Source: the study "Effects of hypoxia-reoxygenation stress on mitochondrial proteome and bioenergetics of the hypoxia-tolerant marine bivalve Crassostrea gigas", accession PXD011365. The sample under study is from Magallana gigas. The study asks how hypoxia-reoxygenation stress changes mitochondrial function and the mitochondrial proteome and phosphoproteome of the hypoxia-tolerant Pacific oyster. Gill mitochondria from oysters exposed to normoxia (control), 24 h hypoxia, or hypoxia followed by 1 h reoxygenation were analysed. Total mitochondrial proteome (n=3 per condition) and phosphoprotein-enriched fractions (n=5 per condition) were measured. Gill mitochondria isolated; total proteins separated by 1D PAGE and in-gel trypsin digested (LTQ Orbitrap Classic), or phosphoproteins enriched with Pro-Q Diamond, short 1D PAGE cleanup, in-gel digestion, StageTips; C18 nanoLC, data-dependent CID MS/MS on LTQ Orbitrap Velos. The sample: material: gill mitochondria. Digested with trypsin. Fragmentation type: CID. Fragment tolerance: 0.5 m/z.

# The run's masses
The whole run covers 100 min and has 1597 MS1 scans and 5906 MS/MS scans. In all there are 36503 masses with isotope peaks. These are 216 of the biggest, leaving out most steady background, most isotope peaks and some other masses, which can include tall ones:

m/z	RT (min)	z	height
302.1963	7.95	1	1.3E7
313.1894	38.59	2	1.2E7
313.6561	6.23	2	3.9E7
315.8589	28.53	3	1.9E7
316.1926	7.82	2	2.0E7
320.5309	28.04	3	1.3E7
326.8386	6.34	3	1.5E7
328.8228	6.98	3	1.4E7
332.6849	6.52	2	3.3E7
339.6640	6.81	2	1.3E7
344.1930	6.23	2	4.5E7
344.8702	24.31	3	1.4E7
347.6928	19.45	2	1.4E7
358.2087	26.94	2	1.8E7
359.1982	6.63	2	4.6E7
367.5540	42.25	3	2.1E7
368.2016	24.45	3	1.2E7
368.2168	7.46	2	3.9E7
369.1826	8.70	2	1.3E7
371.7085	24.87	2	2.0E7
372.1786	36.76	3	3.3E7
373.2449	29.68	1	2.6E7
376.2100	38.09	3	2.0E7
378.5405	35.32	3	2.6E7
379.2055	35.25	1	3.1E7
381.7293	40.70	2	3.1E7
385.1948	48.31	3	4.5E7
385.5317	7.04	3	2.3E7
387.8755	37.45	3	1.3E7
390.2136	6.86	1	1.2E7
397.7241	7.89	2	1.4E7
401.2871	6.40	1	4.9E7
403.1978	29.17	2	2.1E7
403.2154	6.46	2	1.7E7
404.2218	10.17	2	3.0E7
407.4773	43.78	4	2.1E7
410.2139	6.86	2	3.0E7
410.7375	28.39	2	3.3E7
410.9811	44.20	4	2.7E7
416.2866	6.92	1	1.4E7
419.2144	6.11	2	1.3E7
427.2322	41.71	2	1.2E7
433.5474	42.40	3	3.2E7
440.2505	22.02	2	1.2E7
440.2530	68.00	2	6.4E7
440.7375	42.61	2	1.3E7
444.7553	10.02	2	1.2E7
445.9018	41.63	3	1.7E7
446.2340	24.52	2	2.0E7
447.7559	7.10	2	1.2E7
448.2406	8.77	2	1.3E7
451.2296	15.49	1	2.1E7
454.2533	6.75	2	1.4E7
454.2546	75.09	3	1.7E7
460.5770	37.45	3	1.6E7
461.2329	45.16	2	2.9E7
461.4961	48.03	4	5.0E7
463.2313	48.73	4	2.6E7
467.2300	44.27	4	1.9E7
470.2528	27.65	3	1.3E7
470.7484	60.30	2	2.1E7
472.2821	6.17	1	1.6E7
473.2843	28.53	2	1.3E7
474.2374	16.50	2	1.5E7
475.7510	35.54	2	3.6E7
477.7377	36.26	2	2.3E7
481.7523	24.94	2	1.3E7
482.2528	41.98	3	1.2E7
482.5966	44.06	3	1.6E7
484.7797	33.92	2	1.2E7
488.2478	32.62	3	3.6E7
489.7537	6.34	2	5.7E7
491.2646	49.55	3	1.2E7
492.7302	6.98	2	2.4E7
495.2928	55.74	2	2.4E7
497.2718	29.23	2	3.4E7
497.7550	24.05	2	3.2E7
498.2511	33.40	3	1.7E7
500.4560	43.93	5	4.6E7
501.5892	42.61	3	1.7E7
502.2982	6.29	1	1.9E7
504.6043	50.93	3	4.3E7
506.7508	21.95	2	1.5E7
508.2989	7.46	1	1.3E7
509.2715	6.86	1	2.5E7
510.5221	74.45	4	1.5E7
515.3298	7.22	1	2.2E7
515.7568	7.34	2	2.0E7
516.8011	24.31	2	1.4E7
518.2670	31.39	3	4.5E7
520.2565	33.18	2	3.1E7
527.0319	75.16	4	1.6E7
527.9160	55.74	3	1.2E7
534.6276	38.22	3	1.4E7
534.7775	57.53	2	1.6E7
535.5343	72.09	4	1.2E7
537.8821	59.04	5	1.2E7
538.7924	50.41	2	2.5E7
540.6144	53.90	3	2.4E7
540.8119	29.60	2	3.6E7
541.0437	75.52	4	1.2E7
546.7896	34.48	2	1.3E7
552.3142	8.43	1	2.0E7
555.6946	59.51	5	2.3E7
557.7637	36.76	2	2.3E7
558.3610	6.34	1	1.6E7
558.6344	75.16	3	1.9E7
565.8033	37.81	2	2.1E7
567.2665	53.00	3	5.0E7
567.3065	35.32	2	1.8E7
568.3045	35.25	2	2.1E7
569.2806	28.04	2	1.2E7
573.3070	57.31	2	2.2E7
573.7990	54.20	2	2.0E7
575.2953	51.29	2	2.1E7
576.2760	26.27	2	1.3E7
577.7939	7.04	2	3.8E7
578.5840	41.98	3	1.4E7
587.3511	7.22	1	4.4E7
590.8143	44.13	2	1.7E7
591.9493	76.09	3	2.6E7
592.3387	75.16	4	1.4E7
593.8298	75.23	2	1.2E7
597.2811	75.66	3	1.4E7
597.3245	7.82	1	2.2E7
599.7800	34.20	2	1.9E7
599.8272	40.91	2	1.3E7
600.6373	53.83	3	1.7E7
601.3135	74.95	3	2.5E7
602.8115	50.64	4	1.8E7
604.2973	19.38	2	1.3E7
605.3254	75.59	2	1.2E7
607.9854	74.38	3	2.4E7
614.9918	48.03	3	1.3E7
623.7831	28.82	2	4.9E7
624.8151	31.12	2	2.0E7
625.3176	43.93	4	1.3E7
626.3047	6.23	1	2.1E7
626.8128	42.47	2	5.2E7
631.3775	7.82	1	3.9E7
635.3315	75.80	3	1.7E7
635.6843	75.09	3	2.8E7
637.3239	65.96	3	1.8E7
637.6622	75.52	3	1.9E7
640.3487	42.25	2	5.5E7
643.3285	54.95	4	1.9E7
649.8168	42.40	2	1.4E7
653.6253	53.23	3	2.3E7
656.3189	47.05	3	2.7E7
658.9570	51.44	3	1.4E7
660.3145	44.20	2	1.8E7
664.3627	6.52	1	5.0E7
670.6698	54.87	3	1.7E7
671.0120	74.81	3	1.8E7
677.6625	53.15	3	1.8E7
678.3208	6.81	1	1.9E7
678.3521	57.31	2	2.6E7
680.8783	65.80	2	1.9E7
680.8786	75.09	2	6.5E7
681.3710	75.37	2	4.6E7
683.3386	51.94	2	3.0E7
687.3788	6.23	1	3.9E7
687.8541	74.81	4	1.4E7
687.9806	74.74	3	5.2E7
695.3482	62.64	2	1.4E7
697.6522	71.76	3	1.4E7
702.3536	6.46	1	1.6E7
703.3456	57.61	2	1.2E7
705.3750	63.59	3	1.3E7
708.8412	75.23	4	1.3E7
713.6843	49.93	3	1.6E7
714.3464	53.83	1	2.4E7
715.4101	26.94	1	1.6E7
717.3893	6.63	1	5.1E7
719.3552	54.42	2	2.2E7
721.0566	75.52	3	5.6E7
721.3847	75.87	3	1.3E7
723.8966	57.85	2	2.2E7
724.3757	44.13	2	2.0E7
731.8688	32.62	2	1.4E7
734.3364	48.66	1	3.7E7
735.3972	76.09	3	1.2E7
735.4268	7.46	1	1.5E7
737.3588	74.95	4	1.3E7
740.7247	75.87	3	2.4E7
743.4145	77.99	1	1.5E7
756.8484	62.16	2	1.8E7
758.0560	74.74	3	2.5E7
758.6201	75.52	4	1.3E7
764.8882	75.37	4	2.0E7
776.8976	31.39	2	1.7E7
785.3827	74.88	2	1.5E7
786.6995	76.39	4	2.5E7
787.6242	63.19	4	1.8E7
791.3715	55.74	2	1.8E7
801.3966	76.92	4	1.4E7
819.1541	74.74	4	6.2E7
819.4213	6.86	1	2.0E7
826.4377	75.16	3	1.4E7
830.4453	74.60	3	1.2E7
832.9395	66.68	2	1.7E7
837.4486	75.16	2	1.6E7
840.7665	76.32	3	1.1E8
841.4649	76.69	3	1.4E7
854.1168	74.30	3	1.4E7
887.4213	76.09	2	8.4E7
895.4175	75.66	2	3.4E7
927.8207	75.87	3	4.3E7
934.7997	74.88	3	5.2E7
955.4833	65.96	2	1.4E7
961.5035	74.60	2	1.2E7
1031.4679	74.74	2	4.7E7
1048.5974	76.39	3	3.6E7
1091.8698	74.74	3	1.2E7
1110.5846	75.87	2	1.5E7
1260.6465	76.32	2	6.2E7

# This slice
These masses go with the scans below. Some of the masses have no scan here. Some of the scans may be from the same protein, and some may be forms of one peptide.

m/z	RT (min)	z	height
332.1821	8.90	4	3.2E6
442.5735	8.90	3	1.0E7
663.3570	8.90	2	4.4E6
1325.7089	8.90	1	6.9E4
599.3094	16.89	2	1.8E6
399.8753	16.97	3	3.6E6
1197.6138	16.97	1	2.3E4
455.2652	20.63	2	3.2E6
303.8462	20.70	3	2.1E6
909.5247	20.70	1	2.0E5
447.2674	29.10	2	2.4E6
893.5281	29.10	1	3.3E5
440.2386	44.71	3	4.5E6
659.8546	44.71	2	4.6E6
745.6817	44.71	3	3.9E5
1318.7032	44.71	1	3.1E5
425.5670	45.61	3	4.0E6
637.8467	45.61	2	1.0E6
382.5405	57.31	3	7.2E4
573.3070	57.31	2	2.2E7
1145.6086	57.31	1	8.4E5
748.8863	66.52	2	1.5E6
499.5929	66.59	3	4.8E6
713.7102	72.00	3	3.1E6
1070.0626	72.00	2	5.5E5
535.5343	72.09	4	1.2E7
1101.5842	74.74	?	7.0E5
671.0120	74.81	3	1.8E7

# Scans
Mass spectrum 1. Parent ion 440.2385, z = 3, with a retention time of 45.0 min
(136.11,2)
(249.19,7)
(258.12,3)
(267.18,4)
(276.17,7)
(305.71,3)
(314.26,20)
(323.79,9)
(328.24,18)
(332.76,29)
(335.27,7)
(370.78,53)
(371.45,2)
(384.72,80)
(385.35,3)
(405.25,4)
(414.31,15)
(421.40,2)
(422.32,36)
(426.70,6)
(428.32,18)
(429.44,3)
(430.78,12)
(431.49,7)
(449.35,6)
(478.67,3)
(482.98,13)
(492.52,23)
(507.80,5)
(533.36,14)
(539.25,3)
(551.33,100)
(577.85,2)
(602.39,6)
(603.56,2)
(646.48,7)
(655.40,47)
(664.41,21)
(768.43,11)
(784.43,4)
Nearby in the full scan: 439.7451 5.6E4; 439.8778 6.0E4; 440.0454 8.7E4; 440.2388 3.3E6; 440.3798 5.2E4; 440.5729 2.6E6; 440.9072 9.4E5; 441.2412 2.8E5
Peptide call: GHLIAYLESSTK (0.99)
What each peak is: 335.27 -> y3; 422.32 -> y4; 551.33 -> y5; 276.17 -> y5++; 664.41 -> y6; 332.76 -> y6++; 414.31 -> y7++; 421.40 -> b4; 655.40 -> b6; 328.24 -> b6++; 768.43 -> b7; 384.72 -> b7++; 449.35 -> b8++; 533.36 -> y5-H2O; 323.79 -> y6-H2O++; 577.85 -> b11-H2O++; 492.52 -> b5 or b9++; 136.11 -> imm Y

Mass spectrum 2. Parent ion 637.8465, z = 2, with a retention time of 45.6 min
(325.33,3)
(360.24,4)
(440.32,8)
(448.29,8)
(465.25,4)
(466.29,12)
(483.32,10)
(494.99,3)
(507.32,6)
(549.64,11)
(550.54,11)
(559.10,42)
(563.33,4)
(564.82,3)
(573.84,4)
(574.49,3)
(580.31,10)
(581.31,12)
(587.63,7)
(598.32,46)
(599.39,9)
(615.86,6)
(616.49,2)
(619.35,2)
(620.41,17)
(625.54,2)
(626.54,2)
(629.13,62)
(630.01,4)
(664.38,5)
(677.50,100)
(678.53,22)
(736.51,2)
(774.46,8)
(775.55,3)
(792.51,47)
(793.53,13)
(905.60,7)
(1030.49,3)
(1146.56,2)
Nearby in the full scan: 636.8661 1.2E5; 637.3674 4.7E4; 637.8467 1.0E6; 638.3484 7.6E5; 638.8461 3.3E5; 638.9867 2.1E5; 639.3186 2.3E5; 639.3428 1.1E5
Peptide call: TGPNLN[Deamidated]GLFGRK (0.99)
What each peak is: 360.24 -> y3; 507.32 -> y4; 620.41 -> y5; 677.50 -> y6; 792.51 -> y7; 905.60 -> y8; 559.10 -> y10++; 483.32 -> b5; 598.32 -> b6; 564.82 -> b11++; 774.46 -> y7-H2O; 465.25 -> b5-H2O; 466.29 -> b5-NH3; 580.31 -> b6-H2O; 581.31 -> b6-NH3; 629.13 -> parent-H2O++; 599.39 -> b6 isotope; 678.53 -> y6 isotope; 793.53 -> y7 isotope

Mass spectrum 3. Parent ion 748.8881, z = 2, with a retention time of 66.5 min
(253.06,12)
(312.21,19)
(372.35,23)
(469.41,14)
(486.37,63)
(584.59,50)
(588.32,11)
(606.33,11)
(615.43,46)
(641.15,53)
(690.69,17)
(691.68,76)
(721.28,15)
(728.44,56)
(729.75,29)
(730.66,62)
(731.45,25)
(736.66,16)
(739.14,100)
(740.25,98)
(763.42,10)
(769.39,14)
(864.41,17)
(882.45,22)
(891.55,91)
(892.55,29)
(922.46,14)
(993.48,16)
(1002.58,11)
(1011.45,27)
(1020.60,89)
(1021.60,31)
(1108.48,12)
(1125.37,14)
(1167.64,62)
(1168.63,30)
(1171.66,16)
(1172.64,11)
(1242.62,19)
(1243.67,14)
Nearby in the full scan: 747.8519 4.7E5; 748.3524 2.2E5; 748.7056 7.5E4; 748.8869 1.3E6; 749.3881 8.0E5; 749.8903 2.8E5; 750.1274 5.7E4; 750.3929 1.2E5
Peptide call: DTLFEYLENPKK (0.99)
What each peak is: 372.35 -> y3; 486.37 -> y4; 615.43 -> y5; 728.44 -> y6; 891.55 -> y7; 1020.60 -> y8; 1167.64 -> y9; 584.59 -> y9++; 641.15 -> y10++; 691.68 -> y11++; 606.33 -> b5; 769.39 -> b6; 882.45 -> b7; 1011.45 -> b8; 469.41 -> y4-NH3; 1002.58 -> y8-H2O; 312.21 -> b3-H2O; 588.32 -> b5-H2O; 864.41 -> b7-H2O; 993.48 -> b8-H2O; 1108.48 -> b9-NH3; 892.55 -> y7 isotope; 1021.60 -> y8 isotope; 1168.63 -> y9 isotope

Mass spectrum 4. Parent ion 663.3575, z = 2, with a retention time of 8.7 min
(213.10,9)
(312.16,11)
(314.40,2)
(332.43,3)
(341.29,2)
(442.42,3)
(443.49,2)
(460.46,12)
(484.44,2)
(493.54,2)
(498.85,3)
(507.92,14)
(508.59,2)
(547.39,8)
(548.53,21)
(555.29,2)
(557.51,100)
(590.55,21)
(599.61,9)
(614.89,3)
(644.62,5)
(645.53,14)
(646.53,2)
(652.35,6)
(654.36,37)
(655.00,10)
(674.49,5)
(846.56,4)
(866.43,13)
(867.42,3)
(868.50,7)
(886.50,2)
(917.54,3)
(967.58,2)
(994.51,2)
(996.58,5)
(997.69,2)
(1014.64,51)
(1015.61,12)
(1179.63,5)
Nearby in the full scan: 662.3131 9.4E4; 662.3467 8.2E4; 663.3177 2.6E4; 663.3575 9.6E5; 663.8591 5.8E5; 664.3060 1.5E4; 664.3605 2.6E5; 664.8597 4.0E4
Peptide call: PDVPAGDVDKGKK (0.99)
What each peak is: 332.43 -> y3; 460.46 -> y4; 674.49 -> y6; 846.56 -> y8; 917.54 -> y9; 1014.64 -> y10; 507.92 -> y10++; 557.51 -> y11++; 614.89 -> y12++; 213.10 -> b2; 312.16 -> b3; 652.35 -> b7; 866.43 -> b9; 994.51 -> b10; 1179.63 -> b12; 590.55 -> b12++; 442.42 -> y4-H2O; 996.58 -> y10-H2O; 498.85 -> y10-H2O++; 548.53 -> y11-H2O++; 654.36 -> parent-H2O++; 867.42 -> b9 isotope; 997.69 -> y10-H2O isotope; 1015.61 -> y10 isotope

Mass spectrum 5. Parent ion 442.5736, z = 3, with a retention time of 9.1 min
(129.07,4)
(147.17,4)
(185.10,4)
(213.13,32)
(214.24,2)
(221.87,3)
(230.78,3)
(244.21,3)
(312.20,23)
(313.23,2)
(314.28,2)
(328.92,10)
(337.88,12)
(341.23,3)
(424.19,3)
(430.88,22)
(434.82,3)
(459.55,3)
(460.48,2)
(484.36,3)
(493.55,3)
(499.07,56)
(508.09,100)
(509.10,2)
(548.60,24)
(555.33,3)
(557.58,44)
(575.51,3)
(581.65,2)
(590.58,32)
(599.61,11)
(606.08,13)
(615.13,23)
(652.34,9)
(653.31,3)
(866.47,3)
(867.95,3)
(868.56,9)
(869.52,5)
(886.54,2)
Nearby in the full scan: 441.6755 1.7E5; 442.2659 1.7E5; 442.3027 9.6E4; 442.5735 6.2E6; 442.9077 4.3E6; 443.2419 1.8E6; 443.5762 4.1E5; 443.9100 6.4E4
The same neutral mass as scan 4, at another charge and at about the same time. Shared peaks include scan 4's b2, b3, b7, b9, b12++, y10++, y11++ and y12++.
Peptide call: PDVPAGDVDKGKK (0.99)
What each peak is: 147.17 -> y1; 230.78 -> y4++; 575.51 -> y5; 337.88 -> y6++; 459.55 -> y9++; 508.09 -> y10++; 557.58 -> y11++; 615.13 -> y12++; 213.13 -> b2; 312.20 -> b3; 652.34 -> b7; 866.47 -> b9; 590.58 -> b12++; 314.28 -> y3-H2O; 328.92 -> y6-H2O++; 499.07 -> y10-H2O++; 548.60 -> y11-H2O++; 606.08 -> y12-H2O++; 185.10 -> a2; 653.31 -> b7 isotope

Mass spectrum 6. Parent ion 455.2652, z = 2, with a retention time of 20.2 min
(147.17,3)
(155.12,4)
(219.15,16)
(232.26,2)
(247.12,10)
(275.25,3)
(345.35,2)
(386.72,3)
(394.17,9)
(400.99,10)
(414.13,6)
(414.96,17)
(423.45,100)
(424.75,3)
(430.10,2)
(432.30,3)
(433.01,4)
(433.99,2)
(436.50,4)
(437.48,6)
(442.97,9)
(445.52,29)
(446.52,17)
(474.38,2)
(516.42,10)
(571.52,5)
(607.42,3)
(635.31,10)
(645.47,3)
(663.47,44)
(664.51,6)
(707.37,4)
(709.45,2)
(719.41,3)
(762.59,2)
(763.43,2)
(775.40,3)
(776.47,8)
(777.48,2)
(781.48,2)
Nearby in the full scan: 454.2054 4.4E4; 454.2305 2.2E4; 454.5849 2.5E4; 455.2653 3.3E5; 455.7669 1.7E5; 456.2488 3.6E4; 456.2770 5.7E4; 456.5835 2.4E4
Peptide call: M[Oxidation]VFAGIKK (0.99)
What each peak is: 147.17 -> y1; 275.25 -> y2; 516.42 -> y5; 663.47 -> y6; 762.59 -> y7; 247.12 -> b2; 394.17 -> b3; 635.31 -> b6; 763.43 -> b7; 645.47 -> y6-H2O; 219.15 -> a2; 607.42 -> a6; 664.51 -> y6 isotope

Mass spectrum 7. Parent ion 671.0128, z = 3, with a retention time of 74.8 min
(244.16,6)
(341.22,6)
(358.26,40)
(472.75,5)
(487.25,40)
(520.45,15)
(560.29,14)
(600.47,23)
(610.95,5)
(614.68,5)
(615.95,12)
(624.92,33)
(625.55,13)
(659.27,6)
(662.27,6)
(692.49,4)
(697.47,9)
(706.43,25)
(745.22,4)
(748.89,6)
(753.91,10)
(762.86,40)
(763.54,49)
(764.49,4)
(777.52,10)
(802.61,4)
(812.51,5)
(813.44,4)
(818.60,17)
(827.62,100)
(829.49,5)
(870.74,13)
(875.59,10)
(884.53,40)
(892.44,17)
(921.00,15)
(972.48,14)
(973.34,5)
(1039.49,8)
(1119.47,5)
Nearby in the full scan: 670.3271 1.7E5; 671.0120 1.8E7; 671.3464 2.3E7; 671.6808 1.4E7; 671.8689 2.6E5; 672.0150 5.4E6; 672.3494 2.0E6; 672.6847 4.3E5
Peptide call: GITWGKDTLFEYLENPK (0.99)
What each peak is: 358.26 -> y3; 487.25 -> y4; 600.47 -> y5; 763.54 -> y6; 892.44 -> y7; 1039.49 -> y8; 520.45 -> y8++; 748.89 -> y12++; 777.52 -> y13++; 870.74 -> y14++; 921.00 -> y15++; 972.48 -> b9; 1119.47 -> b10; 560.29 -> b10++; 624.92 -> b11++; 706.43 -> b12++; 762.86 -> b13++; 827.62 -> b14++; 884.53 -> b15++; 341.22 -> y3-NH3; 615.95 -> b11-H2O++; 697.47 -> b12-H2O++; 753.91 -> b13-H2O++; 818.60 -> b14-H2O++; 875.59 -> b15-H2O++; 764.49 -> y6 isotope; 973.34 -> b9 isotope

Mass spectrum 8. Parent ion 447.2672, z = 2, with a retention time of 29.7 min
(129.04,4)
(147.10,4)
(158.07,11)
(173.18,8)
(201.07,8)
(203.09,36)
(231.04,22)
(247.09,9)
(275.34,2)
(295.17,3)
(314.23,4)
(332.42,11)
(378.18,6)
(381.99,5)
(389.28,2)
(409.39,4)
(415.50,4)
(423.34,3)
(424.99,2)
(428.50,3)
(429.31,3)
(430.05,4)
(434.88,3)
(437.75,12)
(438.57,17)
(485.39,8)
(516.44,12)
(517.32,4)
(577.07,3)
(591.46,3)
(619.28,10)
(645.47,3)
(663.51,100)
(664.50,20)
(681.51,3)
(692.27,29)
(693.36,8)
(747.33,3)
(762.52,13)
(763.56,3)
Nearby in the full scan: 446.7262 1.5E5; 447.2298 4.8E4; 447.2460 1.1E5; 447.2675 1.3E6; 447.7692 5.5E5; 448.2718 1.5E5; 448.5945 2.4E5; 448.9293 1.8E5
Relative to scan 6, the neutral mass is about 16.00 Da lighter. The peaks in common include that scan's y1, y2, y5, y6 and y7. Shifted by that mass: that scan's b2 to 231.04, b3 to 378.18, b6 to 619.28, b7 to 747.33.
Peptide call: MVFAGIKK (0.95)
What each peak is: 147.10 -> y1; 275.34 -> y2; 516.44 -> y5; 663.51 -> y6; 332.42 -> y6++; 762.52 -> y7; 231.04 -> b2; 378.18 -> b3; 619.28 -> b6; 747.33 -> b7; 129.04 -> y1-H2O; 203.09 -> a2; 438.57 -> parent-H2O++; 517.32 -> y5 isotope; 664.50 -> y6 isotope; 763.56 -> y7 isotope

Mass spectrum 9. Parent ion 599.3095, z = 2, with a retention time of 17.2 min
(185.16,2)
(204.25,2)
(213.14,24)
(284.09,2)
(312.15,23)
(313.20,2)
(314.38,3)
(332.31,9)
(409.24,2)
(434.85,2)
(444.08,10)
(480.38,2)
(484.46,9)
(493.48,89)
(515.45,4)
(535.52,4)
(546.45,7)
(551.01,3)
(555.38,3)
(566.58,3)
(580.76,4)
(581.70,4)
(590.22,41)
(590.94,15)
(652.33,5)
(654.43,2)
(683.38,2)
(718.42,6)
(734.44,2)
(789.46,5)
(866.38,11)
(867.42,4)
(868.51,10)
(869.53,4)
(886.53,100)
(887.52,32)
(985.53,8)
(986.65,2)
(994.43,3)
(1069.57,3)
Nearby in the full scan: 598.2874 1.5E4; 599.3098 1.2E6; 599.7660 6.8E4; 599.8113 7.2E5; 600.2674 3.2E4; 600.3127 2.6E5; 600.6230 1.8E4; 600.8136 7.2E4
Relative to scan 5, the neutral mass is about 128.09 Da lighter. Shared peaks include that scan's b2, b3, b7 and b9. Moved by the same mass, divided by the ion's charge: that scan's y10++ to 444.08 (y9++ here), y11++ to 493.48 (y10++ here), y12++ to 551.01 (y11++ here).
Peptide call: PDVPAGDVDKGK (0.99)
What each peak is: 204.25 -> y2; 332.31 -> y3; 546.45 -> y5; 718.42 -> y7; 789.46 -> y8; 886.53 -> y9; 444.08 -> y9++; 985.53 -> y10; 493.48 -> y10++; 551.01 -> y11++; 213.14 -> b2; 312.15 -> b3; 409.24 -> b4; 480.38 -> b5; 652.33 -> b7; 866.38 -> b9; 994.43 -> b10; 314.38 -> y3-H2O; 868.51 -> y9-H2O; 484.46 -> y10-H2O++; 185.16 -> a2; 590.22 -> parent-H2O++; 867.42 -> b9 isotope; 887.52 -> y9 isotope; 986.65 -> y10 isotope

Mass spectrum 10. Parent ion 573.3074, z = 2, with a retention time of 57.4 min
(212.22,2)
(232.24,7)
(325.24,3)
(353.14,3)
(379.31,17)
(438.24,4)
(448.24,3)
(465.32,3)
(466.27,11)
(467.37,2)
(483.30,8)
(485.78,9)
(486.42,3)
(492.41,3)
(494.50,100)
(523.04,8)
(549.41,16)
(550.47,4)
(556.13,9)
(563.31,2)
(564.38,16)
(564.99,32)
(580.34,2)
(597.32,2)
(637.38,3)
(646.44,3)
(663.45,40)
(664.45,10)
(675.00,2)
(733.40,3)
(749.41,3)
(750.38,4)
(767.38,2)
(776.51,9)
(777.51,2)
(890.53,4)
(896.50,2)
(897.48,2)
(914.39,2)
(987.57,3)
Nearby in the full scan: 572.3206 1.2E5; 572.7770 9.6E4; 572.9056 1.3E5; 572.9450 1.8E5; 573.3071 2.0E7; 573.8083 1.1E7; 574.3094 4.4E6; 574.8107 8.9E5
Compared with scan 2, the neutral mass is about 129.08 Da lighter. Recurring here: that scan's b5. Shifted by that mass, divided by the ion's charge: that scan's y7 to 663.45 (y6 here), y8 to 776.51 (y7 here), y10++ to 494.50 (y9++ here).
Peptide call: TGPNLNGLFGR (0.99)
What each peak is: 232.24 -> y2; 379.31 -> y3; 492.41 -> y4; 549.41 -> y5; 663.45 -> y6; 776.51 -> y7; 890.53 -> y8; 987.57 -> y9; 494.50 -> y9++; 523.04 -> y10++; 483.30 -> b5; 597.32 -> b6; 646.44 -> y6-NH3; 353.14 -> b4-NH3; 465.32 -> b5-H2O; 466.27 -> b5-NH3; 580.34 -> b6-NH3; 637.38 -> b7-NH3; 749.41 -> b8-H2O; 750.38 -> b8-NH3; 896.50 -> b9-H2O; 564.38 -> parent-H2O++; 467.37 -> b5-NH3 isotope; 550.47 -> y5 isotope; 664.45 -> y6 isotope; 777.51 -> y7 isotope

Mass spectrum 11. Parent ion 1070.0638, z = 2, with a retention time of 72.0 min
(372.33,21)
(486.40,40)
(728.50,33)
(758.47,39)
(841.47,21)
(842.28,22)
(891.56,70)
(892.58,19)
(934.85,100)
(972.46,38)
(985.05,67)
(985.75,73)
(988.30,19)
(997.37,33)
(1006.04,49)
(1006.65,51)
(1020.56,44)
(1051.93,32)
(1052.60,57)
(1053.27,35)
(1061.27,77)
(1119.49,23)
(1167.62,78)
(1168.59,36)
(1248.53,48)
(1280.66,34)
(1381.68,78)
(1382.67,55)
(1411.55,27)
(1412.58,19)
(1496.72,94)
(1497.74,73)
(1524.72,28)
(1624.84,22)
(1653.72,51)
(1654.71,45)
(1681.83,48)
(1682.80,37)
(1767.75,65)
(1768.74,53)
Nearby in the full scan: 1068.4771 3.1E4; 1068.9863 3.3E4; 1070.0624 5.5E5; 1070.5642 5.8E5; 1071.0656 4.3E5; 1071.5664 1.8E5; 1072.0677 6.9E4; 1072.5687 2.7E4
Against scan 7, the neutral mass is about 128.10 Da heavier. The peaks in common include scan 7's b9 and b10. Shifted by that mass: that scan's y3 to 486.40 (y4 here), y5 to 728.50 (y6 here), y6 to 891.56 (y7 here), y7 to 1020.56 (y8 here), y8 to 1167.62 (y9 here).
Peptide call: GITWGKDTLFEYLENPKK (0.99)
What each peak is: 372.33 -> y3; 486.40 -> y4; 728.50 -> y6; 891.56 -> y7; 1020.56 -> y8; 1167.62 -> y9; 1280.66 -> y10; 1381.68 -> y11; 1496.72 -> y12; 1624.84 -> y13; 1681.83 -> y14; 934.85 -> y15++; 985.05 -> y16++; 758.47 -> b7; 972.46 -> b9; 1119.49 -> b10; 1248.53 -> b11; 1411.55 -> b12; 1524.72 -> b13; 1653.72 -> b14; 1767.75 -> b15; 842.28 -> b8-NH3; 841.47 -> b8-H2O or y14++; 1061.27 -> parent-H2O++; 892.58 -> y7 isotope; 1168.59 -> y9 isotope; 1382.67 -> y11 isotope; 1412.58 -> b12 isotope; 1497.74 -> y12 isotope; 1654.71 -> b14 isotope; 1682.80 -> y14 isotope; 1768.74 -> b15 isotope

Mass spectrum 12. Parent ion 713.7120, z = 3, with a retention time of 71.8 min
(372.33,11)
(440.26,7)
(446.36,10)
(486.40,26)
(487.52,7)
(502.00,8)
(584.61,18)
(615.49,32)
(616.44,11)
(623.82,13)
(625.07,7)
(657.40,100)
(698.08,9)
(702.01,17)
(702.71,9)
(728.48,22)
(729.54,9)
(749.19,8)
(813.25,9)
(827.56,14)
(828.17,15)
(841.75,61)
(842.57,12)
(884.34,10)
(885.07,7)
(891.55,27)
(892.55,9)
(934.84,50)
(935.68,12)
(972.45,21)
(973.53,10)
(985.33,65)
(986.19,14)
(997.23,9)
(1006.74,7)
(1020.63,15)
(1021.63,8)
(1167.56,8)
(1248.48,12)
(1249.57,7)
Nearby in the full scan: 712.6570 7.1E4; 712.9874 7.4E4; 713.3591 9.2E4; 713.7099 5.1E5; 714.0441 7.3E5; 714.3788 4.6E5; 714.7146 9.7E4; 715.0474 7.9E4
Same neutral mass as scan 11, in a different charge state and at about the same time. The peaks in common include that scan's y3, y4, y6, y7, y8, y9, y15++ and y16++.
Peptide call: GITWGKDTLFEYLENPKK (0.99)
What each peak is: 372.33 -> y3; 486.40 -> y4; 615.49 -> y5; 728.48 -> y6; 891.55 -> y7; 446.36 -> y7++; 1020.63 -> y8; 1167.56 -> y9; 584.61 -> y9++; 749.19 -> y12++; 813.25 -> y13++; 841.75 -> y14++; 934.84 -> y15++; 985.33 -> y16++; 657.40 -> y16+++; 972.45 -> b9; 827.56 -> b14++; 884.34 -> b15++; 997.23 -> b17++; 440.26 -> b4-H2O; 487.52 -> y4 isotope; 616.44 -> y5 isotope; 729.54 -> y6 isotope; 892.55 -> y7 isotope; 973.53 -> b9 isotope; 1021.63 -> y8 isotope

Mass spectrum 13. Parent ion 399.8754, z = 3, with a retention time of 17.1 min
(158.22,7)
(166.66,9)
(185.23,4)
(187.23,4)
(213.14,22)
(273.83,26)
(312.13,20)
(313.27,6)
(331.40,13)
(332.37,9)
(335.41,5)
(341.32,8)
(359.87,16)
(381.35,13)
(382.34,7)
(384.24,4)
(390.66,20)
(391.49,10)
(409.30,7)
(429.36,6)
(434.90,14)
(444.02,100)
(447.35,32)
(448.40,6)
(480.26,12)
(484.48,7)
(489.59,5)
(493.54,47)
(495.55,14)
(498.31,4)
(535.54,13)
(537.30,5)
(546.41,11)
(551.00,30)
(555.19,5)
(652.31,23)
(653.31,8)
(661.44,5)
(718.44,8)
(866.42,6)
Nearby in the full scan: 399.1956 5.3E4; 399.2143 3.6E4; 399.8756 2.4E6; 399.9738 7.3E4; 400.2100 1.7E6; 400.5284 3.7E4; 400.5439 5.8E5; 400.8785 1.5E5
The same neutral mass as scan 9, at another charge and at about the same time. Shared peaks include scan 9's b5, b7, b9, y5, y7, y9++, y10++ and y11++.
Peptide call: PDVPAGDVDKGK (0.99)
What each peak is: 166.66 -> y3++; 447.35 -> y4; 546.41 -> y5; 273.83 -> y5++; 661.44 -> y6; 331.40 -> y6++; 718.44 -> y7; 359.87 -> y7++; 444.02 -> y9++; 493.54 -> y10++; 551.00 -> y11++; 213.14 -> b2; 312.13 -> b3; 409.30 -> b4; 480.26 -> b5; 537.30 -> b6; 652.31 -> b7; 866.42 -> b9; 187.23 -> y2-NH3; 429.36 -> y4-H2O; 434.90 -> y9-H2O++; 484.48 -> y10-H2O++; 185.23 -> a2; 381.35 -> a4; 448.40 -> y4 isotope; 653.31 -> b7 isotope

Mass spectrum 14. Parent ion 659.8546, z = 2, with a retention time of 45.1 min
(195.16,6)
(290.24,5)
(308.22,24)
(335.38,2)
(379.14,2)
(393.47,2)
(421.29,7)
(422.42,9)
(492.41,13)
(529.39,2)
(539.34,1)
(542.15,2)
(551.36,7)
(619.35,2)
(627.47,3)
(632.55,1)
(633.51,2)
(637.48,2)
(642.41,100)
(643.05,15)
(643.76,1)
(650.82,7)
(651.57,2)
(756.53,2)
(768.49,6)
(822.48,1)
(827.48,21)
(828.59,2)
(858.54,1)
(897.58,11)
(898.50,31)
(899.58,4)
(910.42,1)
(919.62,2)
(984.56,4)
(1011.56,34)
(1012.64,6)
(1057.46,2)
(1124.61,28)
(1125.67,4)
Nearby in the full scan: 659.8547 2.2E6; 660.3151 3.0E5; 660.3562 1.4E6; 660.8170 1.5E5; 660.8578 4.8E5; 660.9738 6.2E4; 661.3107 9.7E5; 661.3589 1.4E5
The same neutral mass as scan 1, at another charge and at about the same time. Recurring here: scan 1's b4, b7, y3, y4 and y5.
Peptide call: GHLIAYLESSTK (0.99)
What each peak is: 335.38 -> y3; 422.42 -> y4; 551.36 -> y5; 827.48 -> y7; 898.50 -> y8; 1011.56 -> y9; 1124.61 -> y10; 195.16 -> b2; 308.22 -> b3; 421.29 -> b4; 492.41 -> b5; 768.49 -> b7; 897.58 -> b8; 984.56 -> b9; 290.24 -> b3-H2O; 627.47 -> a6; 650.82 -> parent-H2O++; 828.59 -> y7 isotope; 899.58 -> y8 isotope; 1012.64 -> y9 isotope; 1125.67 -> y10 isotope

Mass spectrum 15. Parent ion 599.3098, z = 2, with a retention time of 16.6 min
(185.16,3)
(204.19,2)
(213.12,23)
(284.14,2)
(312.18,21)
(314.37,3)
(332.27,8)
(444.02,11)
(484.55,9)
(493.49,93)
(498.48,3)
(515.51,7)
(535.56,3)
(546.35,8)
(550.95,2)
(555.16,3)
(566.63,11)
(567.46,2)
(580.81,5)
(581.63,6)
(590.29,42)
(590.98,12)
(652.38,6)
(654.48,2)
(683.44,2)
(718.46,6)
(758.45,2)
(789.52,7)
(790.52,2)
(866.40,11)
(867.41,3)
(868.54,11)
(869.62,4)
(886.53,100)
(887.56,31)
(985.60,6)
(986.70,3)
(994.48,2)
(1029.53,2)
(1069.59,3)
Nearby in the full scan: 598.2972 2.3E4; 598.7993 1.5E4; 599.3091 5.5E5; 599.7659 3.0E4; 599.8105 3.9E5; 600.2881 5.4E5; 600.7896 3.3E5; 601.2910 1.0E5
Same precursor as scan 9. Shared peaks include scan 9's y5, y7, y8, y9, y9++, y10, y10++ and y11++.
Peptide call: PDVPAGDVDKGK (0.99)
What each peak is: 204.19 -> y2; 332.27 -> y3; 546.35 -> y5; 718.46 -> y7; 789.52 -> y8; 886.53 -> y9; 444.02 -> y9++; 985.60 -> y10; 493.49 -> y10++; 550.95 -> y11++; 213.12 -> b2; 312.18 -> b3; 652.38 -> b7; 866.40 -> b9; 994.48 -> b10; 314.37 -> y3-H2O; 868.54 -> y9-H2O; 484.55 -> y10-H2O++; 185.16 -> a2; 284.14 -> a3; 590.29 -> parent-H2O++; 790.52 -> y8 isotope; 867.41 -> b9 isotope; 869.62 -> y9-H2O isotope; 887.56 -> y9 isotope; 986.70 -> y10 isotope

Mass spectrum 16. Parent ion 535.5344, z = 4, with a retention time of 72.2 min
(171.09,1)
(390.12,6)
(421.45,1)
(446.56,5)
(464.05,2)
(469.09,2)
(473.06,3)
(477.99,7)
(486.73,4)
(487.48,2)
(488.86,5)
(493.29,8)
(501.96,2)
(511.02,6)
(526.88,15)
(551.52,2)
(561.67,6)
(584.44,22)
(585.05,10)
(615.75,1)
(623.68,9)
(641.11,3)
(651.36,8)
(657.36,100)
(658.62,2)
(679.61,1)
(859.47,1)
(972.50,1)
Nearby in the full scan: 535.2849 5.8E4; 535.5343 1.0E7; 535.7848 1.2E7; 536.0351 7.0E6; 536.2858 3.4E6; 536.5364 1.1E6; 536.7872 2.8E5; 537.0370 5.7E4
Same neutral mass as scan 12, at another charge and at about the same time. Shared peaks include that scan's y4, y7++, y9++ and y16+++.
Peptide call: GITWGKDTLFEYLENPKK (0.99)
What each peak is: 486.73 -> y4; 446.56 -> y7++; 511.02 -> y8++; 584.44 -> y9++; 641.11 -> y10++; 561.67 -> y14+++; 623.68 -> y15+++; 657.36 -> y16+++; 651.36 -> y16-H2O+++; 477.99 -> b9-H2O++

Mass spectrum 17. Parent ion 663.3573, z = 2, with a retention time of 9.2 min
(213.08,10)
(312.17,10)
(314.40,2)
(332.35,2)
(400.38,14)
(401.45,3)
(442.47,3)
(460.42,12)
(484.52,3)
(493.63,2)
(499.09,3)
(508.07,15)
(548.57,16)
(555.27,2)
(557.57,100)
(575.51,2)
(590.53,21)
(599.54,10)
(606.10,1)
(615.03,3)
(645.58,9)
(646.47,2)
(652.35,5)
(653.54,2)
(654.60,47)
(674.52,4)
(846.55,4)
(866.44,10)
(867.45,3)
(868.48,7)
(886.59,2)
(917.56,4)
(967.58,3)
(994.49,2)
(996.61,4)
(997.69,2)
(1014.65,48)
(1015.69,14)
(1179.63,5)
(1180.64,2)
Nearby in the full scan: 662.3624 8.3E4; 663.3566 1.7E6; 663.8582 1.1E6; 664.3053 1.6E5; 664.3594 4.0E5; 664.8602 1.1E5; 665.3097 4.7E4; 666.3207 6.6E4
Same precursor as scan 4. Shared peaks include scan 4's y4, y6, y8, y9, y10, y10++, y11++ and y12++.
Peptide call: PDVPAGDVDKGKK (0.99)
What each peak is: 332.35 -> y3; 460.42 -> y4; 575.51 -> y5; 674.52 -> y6; 846.55 -> y8; 917.56 -> y9; 1014.65 -> y10; 508.07 -> y10++; 557.57 -> y11++; 615.03 -> y12++; 213.08 -> b2; 312.17 -> b3; 652.35 -> b7; 866.44 -> b9; 994.49 -> b10; 1179.63 -> b12; 590.53 -> b12++; 442.47 -> y4-H2O; 996.61 -> y10-H2O; 548.57 -> y11-H2O++; 654.60 -> parent-H2O++; 653.54 -> b7 isotope; 867.45 -> b9 isotope; 997.69 -> y10-H2O isotope; 1015.69 -> y10 isotope; 1180.64 -> b12 isotope

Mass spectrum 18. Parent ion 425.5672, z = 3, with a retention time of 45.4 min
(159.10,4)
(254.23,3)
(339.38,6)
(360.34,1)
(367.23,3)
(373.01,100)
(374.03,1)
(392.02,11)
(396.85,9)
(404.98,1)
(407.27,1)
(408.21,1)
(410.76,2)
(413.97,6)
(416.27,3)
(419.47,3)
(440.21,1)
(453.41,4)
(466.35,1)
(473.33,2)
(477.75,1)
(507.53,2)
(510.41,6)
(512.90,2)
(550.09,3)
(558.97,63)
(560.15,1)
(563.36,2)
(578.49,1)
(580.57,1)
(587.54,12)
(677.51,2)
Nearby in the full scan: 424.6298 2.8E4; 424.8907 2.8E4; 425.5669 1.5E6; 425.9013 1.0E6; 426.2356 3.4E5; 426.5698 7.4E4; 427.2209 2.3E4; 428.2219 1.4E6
The same neutral mass as scan 2, in a different charge state and at about the same time. Recurring here: scan 2's y4, y6 and y10++.
Peptide call: TGPNLN[Deamidated]GLFGRK (0.98)
What each peak is: 507.53 -> y4; 254.23 -> y4++; 677.51 -> y6; 339.38 -> y6++; 396.85 -> y7++; 453.41 -> y8++; 510.41 -> y9++; 558.97 -> y10++; 373.01 -> y10+++; 587.54 -> y11++; 392.02 -> y11+++; 159.10 -> b2

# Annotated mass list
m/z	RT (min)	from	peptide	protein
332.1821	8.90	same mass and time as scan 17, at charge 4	PDVPAGDVDKGKK	Cytochrome c domain-containing protein (A0A8W8MEF6)
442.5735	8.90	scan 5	PDVPAGDVDKGKK	Cytochrome c domain-containing protein (A0A8W8MEF6)
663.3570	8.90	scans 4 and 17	PDVPAGDVDKGKK	Cytochrome c domain-containing protein (A0A8W8MEF6)
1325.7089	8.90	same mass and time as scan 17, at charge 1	PDVPAGDVDKGKK	Cytochrome c domain-containing protein (A0A8W8MEF6)
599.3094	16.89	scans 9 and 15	PDVPAGDVDKGK	Cytochrome c domain-containing protein (A0A8W8MEF6)
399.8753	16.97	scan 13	PDVPAGDVDKGK	Cytochrome c domain-containing protein (A0A8W8MEF6)
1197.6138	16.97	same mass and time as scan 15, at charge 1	PDVPAGDVDKGK	Cytochrome c domain-containing protein (A0A8W8MEF6)
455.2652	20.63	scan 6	M[Oxidation]VFAGIKK	Cytochrome c domain-containing protein (A0A8W8MEF6)
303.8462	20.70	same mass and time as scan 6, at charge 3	M[Oxidation]VFAGIKK	Cytochrome c domain-containing protein (A0A8W8MEF6)
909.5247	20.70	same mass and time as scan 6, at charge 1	M[Oxidation]VFAGIKK	Cytochrome c domain-containing protein (A0A8W8MEF6)
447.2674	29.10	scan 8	MVFAGIKK	Cytochrome c domain-containing protein (A0A8W8MEF6)
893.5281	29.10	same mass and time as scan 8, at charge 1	MVFAGIKK	Cytochrome c domain-containing protein (A0A8W8MEF6)
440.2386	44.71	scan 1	GHLIAYLESSTK	Cytochrome c domain-containing protein (A0A8W8MEF6)
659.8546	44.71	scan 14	GHLIAYLESSTK	Cytochrome c domain-containing protein (A0A8W8MEF6)
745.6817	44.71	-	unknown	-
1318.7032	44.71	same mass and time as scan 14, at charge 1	GHLIAYLESSTK	Cytochrome c domain-containing protein (A0A8W8MEF6)
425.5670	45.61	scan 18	TGPNLN[Deamidated]GLFGRK	Cytochrome c domain-containing protein (A0A8W8MEF6)
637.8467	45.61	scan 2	TGPNLN[Deamidated]GLFGRK	Cytochrome c domain-containing protein (A0A8W8MEF6)
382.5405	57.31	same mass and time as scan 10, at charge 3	TGPNLNGLFGR	Cytochrome c domain-containing protein (A0A8W8MEF6)
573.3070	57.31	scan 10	TGPNLNGLFGR	Cytochrome c domain-containing protein (A0A8W8MEF6)
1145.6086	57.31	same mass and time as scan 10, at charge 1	TGPNLNGLFGR	Cytochrome c domain-containing protein (A0A8W8MEF6)
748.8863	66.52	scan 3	DTLFEYLENPKK	Cytochrome c domain-containing protein (A0A8W8MEF6)
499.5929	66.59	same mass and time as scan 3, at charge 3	DTLFEYLENPKK	Cytochrome c domain-containing protein (A0A8W8MEF6)
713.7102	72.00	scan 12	GITWGKDTLFEYLENPKK	Cytochrome c domain-containing protein (A0A8W8MEF6)
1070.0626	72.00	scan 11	GITWGKDTLFEYLENPKK	Cytochrome c domain-containing protein (A0A8W8MEF6)
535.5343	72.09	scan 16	GITWGKDTLFEYLENPKK	Cytochrome c domain-containing protein (A0A8W8MEF6)
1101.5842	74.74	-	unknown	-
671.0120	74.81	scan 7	GITWGKDTLFEYLENPK	Cytochrome c domain-containing protein (A0A8W8MEF6)

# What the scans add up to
- Scans 1, 2, 3, 4, 5, 6, 7, 8, 9, 10, 11, 12, 13, 14, 15, 16, 17 and 18: 9 peptides of Cytochrome c domain-containing protein (A0A8W8MEF6, Magallana gigas). These scans cover residues 21-33, 53-64, 81-98, 105-112 and 117-128 of its 128 residues.